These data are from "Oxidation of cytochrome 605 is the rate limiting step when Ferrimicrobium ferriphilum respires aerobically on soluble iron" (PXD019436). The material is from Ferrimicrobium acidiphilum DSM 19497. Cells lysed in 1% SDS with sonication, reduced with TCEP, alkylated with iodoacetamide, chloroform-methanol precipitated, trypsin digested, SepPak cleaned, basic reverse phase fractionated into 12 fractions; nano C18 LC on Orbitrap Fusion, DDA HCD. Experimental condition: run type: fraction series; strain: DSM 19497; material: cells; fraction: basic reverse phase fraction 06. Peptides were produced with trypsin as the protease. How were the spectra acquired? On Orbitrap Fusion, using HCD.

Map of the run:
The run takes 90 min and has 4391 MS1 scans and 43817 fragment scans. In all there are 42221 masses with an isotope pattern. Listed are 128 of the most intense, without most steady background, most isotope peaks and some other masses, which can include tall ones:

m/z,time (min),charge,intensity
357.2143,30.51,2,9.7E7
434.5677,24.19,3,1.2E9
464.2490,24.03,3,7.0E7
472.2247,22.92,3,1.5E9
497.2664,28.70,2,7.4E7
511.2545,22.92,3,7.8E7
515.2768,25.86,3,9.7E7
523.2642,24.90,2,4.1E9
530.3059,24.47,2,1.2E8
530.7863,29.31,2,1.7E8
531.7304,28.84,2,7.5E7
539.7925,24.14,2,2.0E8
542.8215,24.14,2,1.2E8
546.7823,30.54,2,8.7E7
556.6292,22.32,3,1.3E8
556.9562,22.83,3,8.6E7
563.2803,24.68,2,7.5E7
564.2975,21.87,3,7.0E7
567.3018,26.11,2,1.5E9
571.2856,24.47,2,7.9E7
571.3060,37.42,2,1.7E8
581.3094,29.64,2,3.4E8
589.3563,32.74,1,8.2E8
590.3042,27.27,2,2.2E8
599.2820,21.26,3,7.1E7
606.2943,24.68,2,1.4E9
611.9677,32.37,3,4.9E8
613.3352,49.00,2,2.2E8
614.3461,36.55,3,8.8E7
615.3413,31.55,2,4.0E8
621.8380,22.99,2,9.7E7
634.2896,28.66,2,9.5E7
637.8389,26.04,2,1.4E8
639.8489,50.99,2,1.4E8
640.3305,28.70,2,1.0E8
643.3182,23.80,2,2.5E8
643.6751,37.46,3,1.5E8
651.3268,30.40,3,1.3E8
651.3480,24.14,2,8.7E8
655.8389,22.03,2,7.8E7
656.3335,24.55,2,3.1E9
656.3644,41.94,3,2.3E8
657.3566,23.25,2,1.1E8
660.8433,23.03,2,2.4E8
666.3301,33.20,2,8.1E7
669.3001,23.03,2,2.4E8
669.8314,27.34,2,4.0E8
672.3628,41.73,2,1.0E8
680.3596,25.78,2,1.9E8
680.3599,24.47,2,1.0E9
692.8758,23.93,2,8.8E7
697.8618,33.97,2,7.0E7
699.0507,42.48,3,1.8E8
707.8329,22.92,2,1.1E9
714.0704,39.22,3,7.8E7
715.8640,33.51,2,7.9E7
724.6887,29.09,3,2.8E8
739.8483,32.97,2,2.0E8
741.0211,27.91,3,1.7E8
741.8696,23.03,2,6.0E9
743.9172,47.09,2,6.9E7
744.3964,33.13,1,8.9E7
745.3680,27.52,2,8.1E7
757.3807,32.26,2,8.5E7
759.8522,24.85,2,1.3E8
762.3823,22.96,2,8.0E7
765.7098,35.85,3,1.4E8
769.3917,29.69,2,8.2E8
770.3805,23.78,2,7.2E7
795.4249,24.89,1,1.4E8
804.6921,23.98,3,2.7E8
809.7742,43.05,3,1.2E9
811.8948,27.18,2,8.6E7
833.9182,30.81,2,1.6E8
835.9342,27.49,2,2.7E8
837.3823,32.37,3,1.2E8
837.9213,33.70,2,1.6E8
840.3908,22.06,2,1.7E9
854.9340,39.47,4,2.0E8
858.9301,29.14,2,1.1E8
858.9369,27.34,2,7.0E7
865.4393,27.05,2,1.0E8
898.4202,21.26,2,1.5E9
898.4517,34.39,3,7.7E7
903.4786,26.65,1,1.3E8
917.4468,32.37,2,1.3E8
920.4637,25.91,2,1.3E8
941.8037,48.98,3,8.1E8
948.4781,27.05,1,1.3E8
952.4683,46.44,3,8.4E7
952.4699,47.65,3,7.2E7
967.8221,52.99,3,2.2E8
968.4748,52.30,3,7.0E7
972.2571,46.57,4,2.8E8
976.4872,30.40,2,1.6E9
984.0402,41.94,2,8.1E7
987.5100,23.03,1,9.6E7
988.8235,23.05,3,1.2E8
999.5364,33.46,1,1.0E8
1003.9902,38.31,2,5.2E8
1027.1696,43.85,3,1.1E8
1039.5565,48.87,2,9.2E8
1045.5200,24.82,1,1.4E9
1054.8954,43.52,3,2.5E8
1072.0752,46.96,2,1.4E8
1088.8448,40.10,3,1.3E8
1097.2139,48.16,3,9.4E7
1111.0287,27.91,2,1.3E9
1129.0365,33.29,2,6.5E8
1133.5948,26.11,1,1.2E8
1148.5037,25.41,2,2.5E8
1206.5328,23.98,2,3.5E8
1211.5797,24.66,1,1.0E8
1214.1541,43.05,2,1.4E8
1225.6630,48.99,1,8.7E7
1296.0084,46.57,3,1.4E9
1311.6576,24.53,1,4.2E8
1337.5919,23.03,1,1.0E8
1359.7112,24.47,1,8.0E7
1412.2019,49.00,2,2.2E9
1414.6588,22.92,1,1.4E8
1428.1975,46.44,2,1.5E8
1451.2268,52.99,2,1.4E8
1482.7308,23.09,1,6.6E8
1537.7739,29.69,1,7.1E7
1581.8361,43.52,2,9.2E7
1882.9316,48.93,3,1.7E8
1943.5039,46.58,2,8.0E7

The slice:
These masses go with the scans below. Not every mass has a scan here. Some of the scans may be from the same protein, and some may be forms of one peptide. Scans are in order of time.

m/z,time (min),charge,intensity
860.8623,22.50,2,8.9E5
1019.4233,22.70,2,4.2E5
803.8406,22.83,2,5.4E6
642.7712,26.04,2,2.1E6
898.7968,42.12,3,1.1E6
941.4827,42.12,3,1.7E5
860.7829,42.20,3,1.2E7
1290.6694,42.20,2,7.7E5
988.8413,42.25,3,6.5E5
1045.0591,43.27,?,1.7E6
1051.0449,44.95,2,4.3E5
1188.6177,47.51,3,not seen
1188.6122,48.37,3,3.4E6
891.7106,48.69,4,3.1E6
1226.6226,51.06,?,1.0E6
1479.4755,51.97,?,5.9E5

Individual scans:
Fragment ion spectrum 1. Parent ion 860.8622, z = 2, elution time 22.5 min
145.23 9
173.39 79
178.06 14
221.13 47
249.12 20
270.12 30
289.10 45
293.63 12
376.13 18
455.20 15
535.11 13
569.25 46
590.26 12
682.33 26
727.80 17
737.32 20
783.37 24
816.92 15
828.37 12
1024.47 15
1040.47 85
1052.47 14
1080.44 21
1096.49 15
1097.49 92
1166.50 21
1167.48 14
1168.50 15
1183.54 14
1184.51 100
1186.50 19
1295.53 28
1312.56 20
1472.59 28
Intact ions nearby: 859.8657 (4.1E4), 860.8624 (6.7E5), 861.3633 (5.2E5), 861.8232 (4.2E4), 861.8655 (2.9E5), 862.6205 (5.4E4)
Top candidate: TFC(+57.02)QSGPC(+57.02)TINNAHN 99%
From: Uncharacterized protein (FEAC_24950, A0A0D8FU75)
Matched peaks:
* 270.12 = y2
* 455.20 = y4
* 569.25 = y5
* 682.33 = y6
* 783.37 = y7
* 1040.47 = y9
* 1097.49 = y10
* 1184.51 = y11
* 1312.56 = y12
* 1472.59 = y13
* 249.12 = b2
* 1080.44 = y10-17
* 1166.50 = y11-18
* 1167.48 = y11-17
* 1295.53 = y12-17
* 727.80 = y13-18^2
* 221.13 = a2
* 289.10 = internal C(+57.02)Q
* 376.13 = internal C(+57.02)QS

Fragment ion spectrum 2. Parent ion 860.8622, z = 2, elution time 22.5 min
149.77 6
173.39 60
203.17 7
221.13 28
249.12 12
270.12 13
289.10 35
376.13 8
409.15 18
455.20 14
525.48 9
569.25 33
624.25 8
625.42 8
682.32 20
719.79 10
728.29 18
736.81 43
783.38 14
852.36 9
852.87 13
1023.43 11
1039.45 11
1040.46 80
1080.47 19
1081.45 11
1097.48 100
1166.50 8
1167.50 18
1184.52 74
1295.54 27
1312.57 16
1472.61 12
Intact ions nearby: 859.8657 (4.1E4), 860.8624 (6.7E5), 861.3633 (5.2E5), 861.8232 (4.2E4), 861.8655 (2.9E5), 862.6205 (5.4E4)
The same precursor as scan 1 and at about the same time. The peaks in common include scan 1's y5, y6, y7, y9, y10, y11, y12 and y13.
Top candidate: TFC(+57.02)QSGPC(+57.02)TINNAHN 99%
From: Uncharacterized protein (FEAC_24950, A0A0D8FU75)
Matched peaks:
* 270.12 = y2
* 455.20 = y4
* 569.25 = y5
* 682.32 = y6
* 783.38 = y7
* 1040.46 = y9
* 1097.48 = y10
* 1184.52 = y11
* 1312.57 = y12
* 1472.61 = y13
* 736.81 = y13^2
* 249.12 = b2
* 409.15 = b3
* 624.25 = b5
* 1023.43 = y9-17
* 1166.50 = y11-18
* 1167.50 = y11-17
* 1295.54 = y12-17
* 728.29 = y13-17^2
* 221.13 = a2
* 289.10 = internal C(+57.02)Q
* 376.13 = internal C(+57.02)QS

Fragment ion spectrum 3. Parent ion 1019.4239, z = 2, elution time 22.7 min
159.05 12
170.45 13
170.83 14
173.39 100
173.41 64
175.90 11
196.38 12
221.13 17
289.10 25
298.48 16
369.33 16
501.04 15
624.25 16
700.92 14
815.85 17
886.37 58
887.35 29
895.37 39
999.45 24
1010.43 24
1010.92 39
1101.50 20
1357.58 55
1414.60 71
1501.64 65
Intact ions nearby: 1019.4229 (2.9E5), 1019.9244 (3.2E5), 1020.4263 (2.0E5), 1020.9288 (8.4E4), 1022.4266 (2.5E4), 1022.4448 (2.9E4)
Compared with scan 1, this peptide measures about 317.12 Da heavier. Shifted by that mass: that scan's y5 to 886.37 (y8 here), y6 to 999.45 (y9 here), y9 to 1357.58 (y12 here), y10 to 1414.60 (y13 here), y11 to 1501.64 (y14 here).
Top candidate: TFC(+57.02)QSGPC(+57.02)TINNAHNTES 90%
From: Uncharacterized protein (FEAC_24950, A0A0D8FU75)
Matched peaks:
* 886.37 = y8
* 999.45 = y9
* 1357.58 = y12
* 1414.60 = y13
* 1501.64 = y14
* 895.37 = y16^2
* 624.25 = b5
* 221.13 = a2
* 1010.43 = precursor-18^2
* 1010.92 = precursor-17^2
* 289.10 = internal C(+57.02)Q

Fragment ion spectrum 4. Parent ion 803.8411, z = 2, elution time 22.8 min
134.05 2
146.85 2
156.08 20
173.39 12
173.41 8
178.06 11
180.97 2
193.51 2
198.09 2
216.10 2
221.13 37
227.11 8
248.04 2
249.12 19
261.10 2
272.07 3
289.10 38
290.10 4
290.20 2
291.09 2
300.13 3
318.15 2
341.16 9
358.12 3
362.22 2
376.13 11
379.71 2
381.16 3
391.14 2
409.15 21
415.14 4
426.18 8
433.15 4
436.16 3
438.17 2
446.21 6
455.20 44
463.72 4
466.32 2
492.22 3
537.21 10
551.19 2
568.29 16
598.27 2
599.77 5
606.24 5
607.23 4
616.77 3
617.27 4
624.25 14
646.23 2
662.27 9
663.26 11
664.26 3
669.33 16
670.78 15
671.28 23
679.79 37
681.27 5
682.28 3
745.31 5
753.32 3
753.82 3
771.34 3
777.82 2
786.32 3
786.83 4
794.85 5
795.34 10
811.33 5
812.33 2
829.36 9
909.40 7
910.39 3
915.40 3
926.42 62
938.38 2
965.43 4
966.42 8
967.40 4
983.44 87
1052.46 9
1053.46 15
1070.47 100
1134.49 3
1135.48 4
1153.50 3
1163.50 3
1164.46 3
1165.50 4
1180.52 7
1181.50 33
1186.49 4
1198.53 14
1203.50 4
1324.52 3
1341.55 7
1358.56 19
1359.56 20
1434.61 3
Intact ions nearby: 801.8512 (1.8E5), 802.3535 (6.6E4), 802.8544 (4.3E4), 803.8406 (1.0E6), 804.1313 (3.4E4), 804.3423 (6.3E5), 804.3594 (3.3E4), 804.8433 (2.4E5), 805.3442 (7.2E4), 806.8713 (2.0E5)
Compared with scan 1, the neutral mass is about 114.04 Da lighter. The peaks in common include that scan's b2. Moved by the same mass: that scan's y2 to 156.08 (y1 here), y4 to 341.16 (y3 here), y5 to 455.20 (y4 here), y6 to 568.29 (y5 here), y7 to 669.33 (y6 here).
Top candidate: TFC(+57.02)QSGPC(+57.02)TINNAH 99%
From: Uncharacterized protein (FEAC_24950, A0A0D8FU75)
Matched peaks:
* 156.08 = y1
* 227.11 = y2
* 341.16 = y3
* 455.20 = y4
* 568.29 = y5
* 669.33 = y6
* 829.36 = y7
* 926.42 = y8
* 463.72 = y8^2
* 983.44 = y9
* 492.22 = y9^2
* 1070.47 = y10
* 1198.53 = y11
* 599.77 = y11^2
* 1358.56 = y12
* 679.79 = y12^2
* 753.32 = y13^2
* 249.12 = b2
* 409.15 = b3
* 537.21 = b4
* 624.25 = b5
* 681.27 = b6
* 438.17 = y4-17
* 965.43 = y9-18
* 966.42 = y9-17
* 1052.46 = y10-18
* 1180.52 = y11-18
* 1181.50 = y11-17
* 1341.55 = y12-17
* 670.78 = y12-18^2
* 671.28 = y12-17^2
* 391.14 = b3-18
* 606.24 = b5-18
* 663.26 = b6-18
* 221.13 = a2
* 381.16 = a3
* 216.10 = internal QS
* 261.10 = internal C(+57.02)Q-28
* 289.10 = internal C(+57.02)Q
* 300.13 = internal NNA
* 358.12 = internal C(+57.02)QS-18
* 376.13 = internal C(+57.02)QS
* 433.15 = internal C(+57.02)QSG
* 753.82 = y13^2+i
* 1359.56 = y12+i

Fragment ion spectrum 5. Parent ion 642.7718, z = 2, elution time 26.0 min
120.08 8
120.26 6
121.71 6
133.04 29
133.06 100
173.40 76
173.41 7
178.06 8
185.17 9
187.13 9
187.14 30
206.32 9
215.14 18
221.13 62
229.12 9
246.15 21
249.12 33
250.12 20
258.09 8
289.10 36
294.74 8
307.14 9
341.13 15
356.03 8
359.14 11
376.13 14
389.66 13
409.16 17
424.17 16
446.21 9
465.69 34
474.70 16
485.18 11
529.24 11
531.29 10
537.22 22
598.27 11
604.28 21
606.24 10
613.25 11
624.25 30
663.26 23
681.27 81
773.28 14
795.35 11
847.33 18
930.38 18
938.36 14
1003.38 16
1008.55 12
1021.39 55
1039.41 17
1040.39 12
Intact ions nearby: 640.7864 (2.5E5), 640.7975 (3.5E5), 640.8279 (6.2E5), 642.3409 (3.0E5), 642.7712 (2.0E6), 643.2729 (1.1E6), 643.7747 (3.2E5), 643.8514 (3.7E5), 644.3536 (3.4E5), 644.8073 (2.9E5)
Relative to scan 4, the neutral mass is about 322.14 Da lighter. Recurring here: that scan's b2, b3, b4, b5 and b6. Moved by the same mass: scan 4's y4 to 133.06 (y1 here), y5 to 246.15 (y2 here), y8 to 604.28 (y5 here).
Top candidate: TFC(+57.02)QSGPC(+57.02)TIN 99%
From: Uncharacterized protein (FEAC_24950, A0A0D8FU75)
Matched peaks:
* 133.06 = y1
* 246.15 = y2
* 604.28 = y5
* 249.12 = b2
* 409.16 = b3
* 537.22 = b4
* 624.25 = b5
* 681.27 = b6
* 938.36 = b8
* 1039.41 = b9
* 229.12 = y2-17
* 606.24 = b5-18
* 663.26 = b6-18
* 1021.39 = b9-18
* 221.13 = a2
* 187.14 = internal TI-28
* 215.14 = internal TI
* 258.09 = internal PC(+57.02)
* 289.10 = internal C(+57.02)Q
* 341.13 = internal PC(+57.02)T-18
* 359.14 = internal PC(+57.02)T
* 376.13 = internal C(+57.02)QS
* 120.08 = imm. F
* 133.04 = imm. C(cam)

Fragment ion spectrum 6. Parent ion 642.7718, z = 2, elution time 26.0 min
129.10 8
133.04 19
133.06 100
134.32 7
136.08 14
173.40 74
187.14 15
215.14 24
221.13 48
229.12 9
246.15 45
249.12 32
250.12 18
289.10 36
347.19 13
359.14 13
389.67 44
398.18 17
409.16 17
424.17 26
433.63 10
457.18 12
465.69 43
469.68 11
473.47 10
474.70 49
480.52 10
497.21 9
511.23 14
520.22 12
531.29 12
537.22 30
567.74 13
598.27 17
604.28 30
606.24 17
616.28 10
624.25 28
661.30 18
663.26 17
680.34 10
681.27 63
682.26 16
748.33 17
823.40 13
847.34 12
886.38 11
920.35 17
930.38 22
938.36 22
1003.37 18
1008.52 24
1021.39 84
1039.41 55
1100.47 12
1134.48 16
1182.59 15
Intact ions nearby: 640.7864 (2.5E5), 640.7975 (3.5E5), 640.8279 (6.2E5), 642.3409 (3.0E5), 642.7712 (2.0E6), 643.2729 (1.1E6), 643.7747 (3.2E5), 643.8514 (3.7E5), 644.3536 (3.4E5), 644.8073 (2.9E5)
Same precursor as scan 5 and at about the same time. Recurring here: that scan's b4, b5, b6, b8, b9, y1, y2 and y5.
Top candidate: TFC(+57.02)QSGPC(+57.02)TIN 99%
From: Uncharacterized protein (FEAC_24950, A0A0D8FU75)
Matched peaks:
* 133.06 = y1
* 246.15 = y2
* 347.19 = y3
* 604.28 = y5
* 661.30 = y6
* 748.33 = y7
* 249.12 = b2
* 409.16 = b3
* 537.22 = b4
* 624.25 = b5
* 681.27 = b6
* 938.36 = b8
* 1039.41 = b9
* 229.12 = y2-17
* 606.24 = b5-18
* 663.26 = b6-18
* 920.35 = b8-18
* 1021.39 = b9-18
* 1134.48 = b10-18
* 221.13 = a2
* 187.14 = internal TI-28
* 215.14 = internal TI
* 289.10 = internal C(+57.02)Q
* 359.14 = internal PC(+57.02)T
* 133.04 = imm. C(cam)

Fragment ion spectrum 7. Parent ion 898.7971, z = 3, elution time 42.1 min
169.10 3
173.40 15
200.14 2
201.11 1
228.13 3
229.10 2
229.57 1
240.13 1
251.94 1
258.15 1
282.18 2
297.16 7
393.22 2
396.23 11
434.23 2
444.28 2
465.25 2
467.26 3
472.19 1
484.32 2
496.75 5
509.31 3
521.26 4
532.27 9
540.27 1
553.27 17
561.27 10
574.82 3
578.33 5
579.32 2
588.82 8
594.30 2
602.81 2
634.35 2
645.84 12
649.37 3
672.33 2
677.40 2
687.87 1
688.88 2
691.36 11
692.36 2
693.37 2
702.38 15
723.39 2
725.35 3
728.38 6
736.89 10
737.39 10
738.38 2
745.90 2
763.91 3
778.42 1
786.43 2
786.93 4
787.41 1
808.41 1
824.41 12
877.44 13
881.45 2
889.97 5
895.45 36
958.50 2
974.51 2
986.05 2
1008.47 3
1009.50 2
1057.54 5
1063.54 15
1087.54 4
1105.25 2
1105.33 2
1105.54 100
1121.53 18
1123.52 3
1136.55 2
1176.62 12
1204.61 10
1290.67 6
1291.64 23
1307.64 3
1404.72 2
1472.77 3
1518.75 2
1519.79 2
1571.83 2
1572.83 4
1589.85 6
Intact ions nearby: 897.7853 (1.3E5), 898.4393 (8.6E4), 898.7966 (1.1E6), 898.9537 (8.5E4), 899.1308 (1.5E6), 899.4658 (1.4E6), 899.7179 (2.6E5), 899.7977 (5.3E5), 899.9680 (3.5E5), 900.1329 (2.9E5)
Top candidate: NGIAHTMVAPALNLSVPMWGLSGTEK 99%
From: Uncharacterized protein (FEAC_24950, A0A0D8FU75)
Matched peaks:
* 434.23 = y4
* 521.26 = y5
* 634.35 = y6
* 691.36 = y7
* 877.44 = y8
* 1008.47 = y9
* 1105.54 = y10
* 553.27 = y10^2
* 1204.61 = y11
* 602.81 = y11^2
* 1291.64 = y12
* 1404.72 = y13
* 1518.75 = y14
* 594.30 = b6
* 725.35 = b7
* 824.41 = b8
* 895.45 = b9
* 496.75 = b10^2
* 1063.54 = b11
* 532.27 = b11^2
* 1176.62 = b12
* 588.82 = b12^2
* 1290.67 = b13
* 645.84 = b13^2
* 702.38 = b14^2
* 745.90 = b15^2
* 1589.85 = b16
* 258.15 = y2-18
* 1087.54 = y10-18
* 693.37 = b14-18^2
* 1472.77 = b15-18
* 736.89 = b15-18^2
* 737.39 = b15-17^2
* 1571.83 = b16-18
* 1572.83 = b16-17
* 786.43 = b16-18^2
* 169.10 = internal AP
* 201.11 = internal PM-28
* 228.13 = internal LN
* 229.10 = internal PM
* 240.13 = internal APA
* 282.18 = internal PAL
* 396.23 = internal PALN
* 509.31 = internal PALNL
* 786.93 = b16-18^2+i

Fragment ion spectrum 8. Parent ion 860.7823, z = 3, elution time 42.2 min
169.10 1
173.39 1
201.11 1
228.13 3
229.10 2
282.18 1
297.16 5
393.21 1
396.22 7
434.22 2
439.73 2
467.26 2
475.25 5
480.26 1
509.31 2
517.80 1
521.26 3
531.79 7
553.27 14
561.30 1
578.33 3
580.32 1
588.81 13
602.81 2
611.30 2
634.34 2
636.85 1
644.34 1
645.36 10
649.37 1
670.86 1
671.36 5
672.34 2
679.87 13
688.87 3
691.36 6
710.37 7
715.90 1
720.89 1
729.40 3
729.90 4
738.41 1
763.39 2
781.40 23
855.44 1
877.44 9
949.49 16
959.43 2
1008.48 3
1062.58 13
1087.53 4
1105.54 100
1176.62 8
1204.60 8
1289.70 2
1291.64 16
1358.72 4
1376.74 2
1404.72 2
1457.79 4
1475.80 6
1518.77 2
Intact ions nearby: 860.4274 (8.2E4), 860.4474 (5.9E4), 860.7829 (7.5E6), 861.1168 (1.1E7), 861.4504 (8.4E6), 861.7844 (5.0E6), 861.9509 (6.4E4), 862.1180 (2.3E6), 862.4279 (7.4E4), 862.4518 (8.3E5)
Relative to scan 7, this peptide measures about 114.04 Da lighter. Recurring here: that scan's y9, y10, y10^2, y11, y11^2, y12, y13 and y14. Shifted by that mass, divided by the ion's charge: that scan's b6 to 480.26 (b5 here), b7 to 611.30 (b6 here), b8 to 710.37 (b7 here), b9 to 781.40 (b8 here), b10^2 to 439.73 (b9^2 here).
Top candidate: GIAHTMVAPALNLSVPMWGLSGTEK 99%
From: Uncharacterized protein (FEAC_24950, A0A0D8FU75)
Matched peaks:
* 434.22 = y4
* 521.26 = y5
* 634.34 = y6
* 691.36 = y7
* 877.44 = y8
* 1008.48 = y9
* 1105.54 = y10
* 553.27 = y10^2
* 1204.60 = y11
* 602.81 = y11^2
* 1291.64 = y12
* 1404.72 = y13
* 1518.77 = y14
* 480.26 = b5
* 611.30 = b6
* 710.37 = b7
* 781.40 = b8
* 439.73 = b9^2
* 949.49 = b10
* 475.25 = b10^2
* 1062.58 = b11
* 531.79 = b11^2
* 1176.62 = b12
* 588.81 = b12^2
* 1289.70 = b13
* 645.36 = b13^2
* 1376.74 = b14
* 688.87 = b14^2
* 1475.80 = b15
* 738.41 = b15^2
* 1087.53 = y10-18
* 763.39 = b8-18
* 1358.72 = b14-18
* 679.87 = b14-18^2
* 1457.79 = b15-18
* 729.40 = b15-18^2
* 169.10 = internal AP
* 201.11 = internal PM-28
* 228.13 = internal LN
* 229.10 = internal PM
* 282.18 = internal PAL
* 396.22 = internal PALN
* 509.31 = internal PALNL
* 729.90 = b15-18^2+i

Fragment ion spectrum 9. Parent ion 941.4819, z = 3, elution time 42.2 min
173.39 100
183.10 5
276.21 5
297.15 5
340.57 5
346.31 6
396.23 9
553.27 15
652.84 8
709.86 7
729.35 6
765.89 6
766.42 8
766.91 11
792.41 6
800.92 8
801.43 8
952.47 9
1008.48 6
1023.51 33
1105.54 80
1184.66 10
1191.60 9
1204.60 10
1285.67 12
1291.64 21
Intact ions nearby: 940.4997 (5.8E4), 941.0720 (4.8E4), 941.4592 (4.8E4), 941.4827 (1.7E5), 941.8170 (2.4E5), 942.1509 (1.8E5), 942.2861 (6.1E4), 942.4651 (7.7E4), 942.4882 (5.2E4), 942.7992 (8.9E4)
Against scan 7, this peptide measures about 128.05 Da heavier. The two peak together, so the shorter may have broken off the longer in the ion source. Recurring here: scan 7's y9, y10, y10^2, y11 and y12. Shifted by that mass, divided by the ion's charge: that scan's b8 to 952.47 (b10 here), b9 to 1023.51 (b11 here), b11 to 1191.60 (b13 here), b12^2 to 652.84 (b14^2 here), b13^2 to 709.86 (b15^2 here).
Top candidate: AGNGIAHTMVAPALNLSVPMWGLSGTEK 90%
From: Uncharacterized protein (FEAC_24950, A0A0D8FU75)
Matched peaks:
* 1008.48 = y9
* 1105.54 = y10
* 553.27 = y10^2
* 1204.60 = y11
* 1291.64 = y12
* 952.47 = b10
* 1023.51 = b11
* 1191.60 = b13
* 652.84 = b14^2
* 709.86 = b15^2
* 766.42 = b16^2
* 800.92 = b17-18^2
* 396.23 = internal PALN

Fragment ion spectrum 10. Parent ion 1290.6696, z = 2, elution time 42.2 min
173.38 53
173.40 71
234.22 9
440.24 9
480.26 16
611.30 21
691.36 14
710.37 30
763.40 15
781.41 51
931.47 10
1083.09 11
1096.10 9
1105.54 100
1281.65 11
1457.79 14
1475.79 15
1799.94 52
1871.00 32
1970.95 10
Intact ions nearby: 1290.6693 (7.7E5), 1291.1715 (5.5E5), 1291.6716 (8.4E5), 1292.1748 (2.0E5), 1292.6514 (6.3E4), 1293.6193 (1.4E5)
The same neutral mass as scan 8, at another charge and at about the same time. Shared peaks include scan 8's b5, b6, b7, b8, y7 and y10.
Top candidate: GIAHTMVAPALNLSVPMWGLSGTEK 90%
From: Uncharacterized protein (FEAC_24950, A0A0D8FU75)
Matched peaks:
* 691.36 = y7
* 1105.54 = y10
* 1799.94 = y17
* 1871.00 = y18
* 480.26 = b5
* 611.30 = b6
* 710.37 = b7
* 781.41 = b8
* 763.40 = b8-18
* 1457.79 = b15-18

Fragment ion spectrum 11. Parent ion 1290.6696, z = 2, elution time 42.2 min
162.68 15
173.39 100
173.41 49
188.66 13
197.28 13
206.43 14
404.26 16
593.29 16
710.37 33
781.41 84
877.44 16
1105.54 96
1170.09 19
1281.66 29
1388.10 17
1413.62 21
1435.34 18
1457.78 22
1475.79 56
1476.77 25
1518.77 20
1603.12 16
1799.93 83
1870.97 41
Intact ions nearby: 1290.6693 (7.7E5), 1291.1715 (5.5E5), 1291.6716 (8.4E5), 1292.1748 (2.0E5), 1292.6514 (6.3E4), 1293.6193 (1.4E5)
Same precursor as scan 10 and at about the same time. The peaks in common include that scan's b7, b8, y10, y17 and y18.
Top candidate: GIAHTMVAPALNLSVPMWGLSGTEK 90%
From: Uncharacterized protein (FEAC_24950, A0A0D8FU75)
Matched peaks:
* 877.44 = y8
* 1105.54 = y10
* 1518.77 = y14
* 1799.93 = y17
* 1870.97 = y18
* 1170.09 = y22^2
* 710.37 = b7
* 781.41 = b8
* 1475.79 = b15
* 593.29 = b6-18
* 1457.78 = b15-18
* 1281.66 = precursor-18^2

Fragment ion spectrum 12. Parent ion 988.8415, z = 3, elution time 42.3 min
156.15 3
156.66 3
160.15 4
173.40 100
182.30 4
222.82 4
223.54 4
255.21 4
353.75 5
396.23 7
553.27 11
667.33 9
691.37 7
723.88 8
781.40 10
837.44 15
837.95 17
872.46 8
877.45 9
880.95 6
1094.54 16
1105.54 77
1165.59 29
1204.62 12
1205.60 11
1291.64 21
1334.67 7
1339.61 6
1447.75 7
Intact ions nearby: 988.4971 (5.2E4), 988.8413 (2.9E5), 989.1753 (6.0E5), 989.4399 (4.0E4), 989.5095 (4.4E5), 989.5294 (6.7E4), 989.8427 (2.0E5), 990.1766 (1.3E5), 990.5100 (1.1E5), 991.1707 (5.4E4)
Compared with scan 9, the neutral mass is about 142.08 Da heavier. Shared peaks include scan 9's y10, y10^2, y11 and y12. Shifted by that mass, divided by the ion's charge: scan 9's b10 to 1094.54 (b12 here), b11 to 1165.59 (b13 here), b14^2 to 723.88 (b16^2 here), b16^2 to 837.44 (b18^2 here).
Top candidate: AAAGNGIAHTMVAPALNLSVPMWGLSGTEK 90%
From: Uncharacterized protein (FEAC_24950, A0A0D8FU75)
Matched peaks:
* 691.37 = y7
* 877.45 = y8
* 1105.54 = y10
* 553.27 = y10^2
* 1204.62 = y11
* 1291.64 = y12
* 1205.60 = y23^2
* 1094.54 = b12
* 1165.59 = b13
* 667.33 = b15^2
* 723.88 = b16^2
* 837.44 = b18^2
* 880.95 = b19^2
* 872.46 = b19-17^2
* 396.23 = internal PALN
* 837.95 = b18^2+i

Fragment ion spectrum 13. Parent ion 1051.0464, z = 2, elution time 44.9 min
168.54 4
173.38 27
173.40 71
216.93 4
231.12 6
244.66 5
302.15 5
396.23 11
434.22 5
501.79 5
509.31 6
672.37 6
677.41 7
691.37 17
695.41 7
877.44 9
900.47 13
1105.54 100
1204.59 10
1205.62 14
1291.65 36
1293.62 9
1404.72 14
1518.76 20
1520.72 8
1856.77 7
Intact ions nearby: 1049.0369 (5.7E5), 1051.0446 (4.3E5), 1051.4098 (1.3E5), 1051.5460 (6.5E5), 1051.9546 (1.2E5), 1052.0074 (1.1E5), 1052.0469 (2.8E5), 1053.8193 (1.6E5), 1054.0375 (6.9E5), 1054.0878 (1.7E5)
Relative to scan 10, this peptide measures about 479.25 Da lighter. Recurring here: scan 10's y7 and y10. Shifted by that mass: scan 10's b7 to 231.12 (b2 here), b8 to 302.15 (b3 here).
Top candidate: MVAPALNLSVPMWGLSGTEK 99%
From: Uncharacterized protein (FEAC_24950, A0A0D8FU75)
Matched peaks:
* 434.22 = y4
* 691.37 = y7
* 877.44 = y8
* 1105.54 = y10
* 1204.59 = y11
* 1291.65 = y12
* 1404.72 = y13
* 1518.76 = y14
* 900.47 = y17^2
* 231.12 = b2
* 302.15 = b3
* 396.23 = internal PALN
* 509.31 = internal PALNL

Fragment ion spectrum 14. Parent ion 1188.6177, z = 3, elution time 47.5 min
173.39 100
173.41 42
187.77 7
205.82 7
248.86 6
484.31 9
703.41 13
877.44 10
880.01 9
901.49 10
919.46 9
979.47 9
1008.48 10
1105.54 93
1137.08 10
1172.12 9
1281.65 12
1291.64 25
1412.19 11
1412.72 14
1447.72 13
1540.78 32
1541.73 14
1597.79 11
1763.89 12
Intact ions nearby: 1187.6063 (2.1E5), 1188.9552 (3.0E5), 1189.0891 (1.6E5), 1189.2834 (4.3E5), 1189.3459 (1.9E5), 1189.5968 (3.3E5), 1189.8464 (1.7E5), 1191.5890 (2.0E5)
Top candidate: AVSLLNAAAGN(+0.98)GIAHTMVAPALN(+0.98)LSVPMWGLSGTEK 20% or AVSLLNAAAGNGIAHTMVAPALN(+0.98)LSVPMWGLSGTEK with an M+1 precursor 15% or AVSLLN(+0.98)AAAGN(+0.98)GIAHTMVAPALNLSVPMWGLSGTEK 15% or AVSLLN(+0.98)AAAGNGIAHTMVAPALN(+0.98)LSVPMWGLSGTEK 5% or other 45%
From: Uncharacterized protein (FEAC_24950, A0A0D8FU75), if the peptide is right
Matched peaks (first sequence):
* 877.44 = y8
* 1008.48 = y9
* 1105.54 = y10
* 1291.64 = y12
* 1412.72 = y28^2
* 1540.78 = y31^2
* 484.31 = b5
* 1763.89 = b19
* 1137.08 = b24^2
* 1172.12 = b25-17^2

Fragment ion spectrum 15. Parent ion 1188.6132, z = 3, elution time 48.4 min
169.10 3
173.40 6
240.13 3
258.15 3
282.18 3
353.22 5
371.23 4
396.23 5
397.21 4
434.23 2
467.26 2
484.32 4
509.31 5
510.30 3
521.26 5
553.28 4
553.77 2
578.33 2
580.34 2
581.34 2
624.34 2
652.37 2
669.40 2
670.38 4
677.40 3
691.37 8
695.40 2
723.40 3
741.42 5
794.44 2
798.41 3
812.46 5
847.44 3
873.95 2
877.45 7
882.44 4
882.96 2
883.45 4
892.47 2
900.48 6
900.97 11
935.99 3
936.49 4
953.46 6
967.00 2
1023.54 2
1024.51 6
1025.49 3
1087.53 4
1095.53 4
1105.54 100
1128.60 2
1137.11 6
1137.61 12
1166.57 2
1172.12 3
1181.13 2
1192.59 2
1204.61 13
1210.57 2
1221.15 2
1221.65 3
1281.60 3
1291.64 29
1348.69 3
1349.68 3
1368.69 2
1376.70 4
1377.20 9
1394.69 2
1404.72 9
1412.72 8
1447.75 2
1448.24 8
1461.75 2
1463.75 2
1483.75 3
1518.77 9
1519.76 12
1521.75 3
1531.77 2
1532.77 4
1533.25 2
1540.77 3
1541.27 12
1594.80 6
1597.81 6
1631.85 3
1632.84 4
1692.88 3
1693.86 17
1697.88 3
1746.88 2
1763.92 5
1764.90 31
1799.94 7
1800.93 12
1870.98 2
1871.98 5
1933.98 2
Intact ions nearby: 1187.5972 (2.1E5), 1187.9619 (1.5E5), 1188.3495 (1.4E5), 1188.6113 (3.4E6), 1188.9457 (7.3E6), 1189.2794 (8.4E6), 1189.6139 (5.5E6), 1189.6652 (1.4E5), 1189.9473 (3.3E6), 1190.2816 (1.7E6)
Top candidate: AVSLLN(+0.98)AAAGN(+0.98)GIAHTMVAPALNLSVPMWGLSGTEK 40% or other 60%
From: Uncharacterized protein (FEAC_24950, A0A0D8FU75), if the peptide is right
Matched peaks:
* 434.23 = y4
* 521.26 = y5
* 691.37 = y7
* 877.45 = y8
* 1105.54 = y10
* 1204.61 = y11
* 1291.64 = y12
* 1404.72 = y13
* 1518.77 = y14
* 1631.85 = y15
* 1799.94 = y17
* 900.48 = y17^2
* 1870.98 = y18
* 935.99 = y18^2
* 1376.70 = y27^2
* 1447.75 = y29^2
* 1540.77 = y31^2
* 1746.88 = y35^2
* 258.15 = b3
* 371.23 = b4
* 484.32 = b5
* 670.38 = b7
* 741.42 = b8
* 812.46 = b9
* 1463.75 = b16
* 1594.80 = b17
* 1693.86 = b18
* 847.44 = b18^2
* 1764.90 = b19
* 882.96 = b19^2
* 967.00 = b21^2
* 1023.54 = b22^2
* 1137.11 = b24^2
* 1087.53 = y10-18
* 1531.77 = y31-18^2
* 240.13 = b3-18
* 353.22 = b4-18
* 581.34 = b6-18
* 652.37 = b7-18
* 723.40 = b8-18
* 794.44 = b9-18
* 1024.51 = b12-17
* 873.95 = b19-18^2
* 1128.60 = b24-17^2
* 1172.12 = b25-17^2
* 1221.15 = b26-18^2
* 1221.65 = b26-17^2
* 169.10 = internal AP
* 282.18 = internal PAL
* 396.23 = internal PALN
* 509.31 = internal PALNL
* 900.97 = y17^2+i
* 936.49 = y18^2+i
* 1137.61 = b24^2+i
* 1377.20 = y27^2+i
* 1519.76 = y14+i
* 1632.84 = y15+i
* 1800.93 = y17+i

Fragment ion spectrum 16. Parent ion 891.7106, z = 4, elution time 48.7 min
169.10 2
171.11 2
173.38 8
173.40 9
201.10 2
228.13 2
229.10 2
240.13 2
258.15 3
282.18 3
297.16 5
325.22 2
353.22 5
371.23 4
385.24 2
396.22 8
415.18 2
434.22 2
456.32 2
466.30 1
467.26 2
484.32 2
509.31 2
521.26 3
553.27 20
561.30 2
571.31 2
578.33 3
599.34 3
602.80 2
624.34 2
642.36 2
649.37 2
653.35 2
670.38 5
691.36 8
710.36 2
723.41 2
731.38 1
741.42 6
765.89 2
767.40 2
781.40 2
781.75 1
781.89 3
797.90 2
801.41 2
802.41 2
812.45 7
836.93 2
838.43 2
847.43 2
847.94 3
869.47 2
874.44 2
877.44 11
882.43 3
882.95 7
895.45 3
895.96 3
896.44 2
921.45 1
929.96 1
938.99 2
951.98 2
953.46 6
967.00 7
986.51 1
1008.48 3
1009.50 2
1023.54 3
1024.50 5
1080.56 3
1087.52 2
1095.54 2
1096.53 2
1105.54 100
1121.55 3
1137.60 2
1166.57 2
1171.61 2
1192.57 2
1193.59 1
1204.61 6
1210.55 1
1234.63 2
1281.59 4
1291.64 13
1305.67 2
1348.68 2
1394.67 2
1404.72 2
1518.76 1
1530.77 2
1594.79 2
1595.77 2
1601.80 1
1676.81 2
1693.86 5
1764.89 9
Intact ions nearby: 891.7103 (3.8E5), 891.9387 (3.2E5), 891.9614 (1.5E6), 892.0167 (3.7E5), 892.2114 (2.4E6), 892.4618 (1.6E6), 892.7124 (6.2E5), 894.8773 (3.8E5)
Compared with scan 12, this peptide measures about 599.31 Da heavier. Shared peaks include that scan's y7, y8, y10, y10^2, y11 and y12. Moved by the same mass, divided by the ion's charge: that scan's b12 to 1693.86 (b18 here), b13 to 1764.89 (b19 here), b15^2 to 967.00 (b21^2 here), b16^2 to 1023.54 (b22^2 here).
Top candidate: AVSLLN(+0.98)AAAGN(+0.98)GIAHTMVAPALNLSVPMWGLSGTEK 98%
From: Uncharacterized protein (FEAC_24950, A0A0D8FU75)
Matched peaks:
* 434.22 = y4
* 521.26 = y5
* 691.36 = y7
* 877.44 = y8
* 1008.48 = y9
* 1105.54 = y10
* 553.27 = y10^2
* 1204.61 = y11
* 602.80 = y11^2
* 1291.64 = y12
* 1404.72 = y13
* 1518.76 = y14
* 171.11 = b2
* 258.15 = b3
* 371.23 = b4
* 484.32 = b5
* 599.34 = b6
* 670.38 = b7
* 741.42 = b8
* 812.45 = b9
* 869.47 = b10
* 1594.79 = b17
* 797.90 = b17^2
* 1693.86 = b18
* 847.43 = b18^2
* 1764.89 = b19
* 882.95 = b19^2
* 967.00 = b21^2
* 1023.54 = b22^2
* 1080.56 = b23^2
* 1087.52 = y10-18
* 240.13 = b3-18
* 353.22 = b4-18
* 466.30 = b5-18
* 653.35 = b7-17
* 723.41 = b8-18
* 1024.50 = b12-17
* 838.43 = b18-18^2
* 874.44 = b19-17^2
* 1171.61 = b25-18^2
* 456.32 = a5
* 169.10 = internal AP
* 201.10 = internal PM-28
* 228.13 = internal LN
* 229.10 = internal PM
* 282.18 = internal PAL
* 396.22 = internal PALN
* 415.18 = internal PMW
* 509.31 = internal PALNL
* 847.94 = b18^2+i

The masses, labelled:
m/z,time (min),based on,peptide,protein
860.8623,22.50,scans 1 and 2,TFC(+57.02)QSGPC(+57.02)TINNAHN,Uncharacterized protein (A0A0D8FU75)
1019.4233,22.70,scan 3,TFC(+57.02)QSGPC(+57.02)TINNAHNTES,Uncharacterized protein (A0A0D8FU75)
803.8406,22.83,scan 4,TFC(+57.02)QSGPC(+57.02)TINNAH,Uncharacterized protein (A0A0D8FU75)
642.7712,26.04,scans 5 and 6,TFC(+57.02)QSGPC(+57.02)TIN,Uncharacterized protein (A0A0D8FU75)
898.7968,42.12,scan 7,NGIAHTMVAPALNLSVPMWGLSGTEK,Uncharacterized protein (A0A0D8FU75)
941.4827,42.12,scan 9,AGNGIAHTMVAPALNLSVPMWGLSGTEK,Uncharacterized protein (A0A0D8FU75)
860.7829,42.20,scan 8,GIAHTMVAPALNLSVPMWGLSGTEK,Uncharacterized protein (A0A0D8FU75)
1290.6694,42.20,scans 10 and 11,GIAHTMVAPALNLSVPMWGLSGTEK,Uncharacterized protein (A0A0D8FU75)
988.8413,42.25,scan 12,AAAGNGIAHTMVAPALNLSVPMWGLSGTEK,Uncharacterized protein (A0A0D8FU75)
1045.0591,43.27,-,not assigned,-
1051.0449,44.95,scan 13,MVAPALNLSVPMWGLSGTEK,Uncharacterized protein (A0A0D8FU75)
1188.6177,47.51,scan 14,AVSLLNAAAGN(+0.98)GIAHTMVAPALN(+0.98)LSVPMWGLSGTEK (only a guess),"Uncharacterized protein (A0A0D8FU75), if the peptide is right"
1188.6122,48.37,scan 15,AVSLLN(+0.98)AAAGN(+0.98)GIAHTMVAPALNLSVPMWGLSGTEK (only a guess),"Uncharacterized protein (A0A0D8FU75), if the peptide is right"
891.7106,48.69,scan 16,AVSLLN(+0.98)AAAGN(+0.98)GIAHTMVAPALNLSVPMWGLSGTEK,Uncharacterized protein (A0A0D8FU75)
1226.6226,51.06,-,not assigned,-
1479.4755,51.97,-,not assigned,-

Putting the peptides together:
- Scans 1, 2, 3, 4, 5, 6, 7, 8, 9, 10, 11, 12, 13 and 16: 10 peptides of Uncharacterized protein (FEAC_24950, A0A0D8FU75). These scans cover residues 127-180 of its 226 residues. Scans 14 and 15 may belong here too.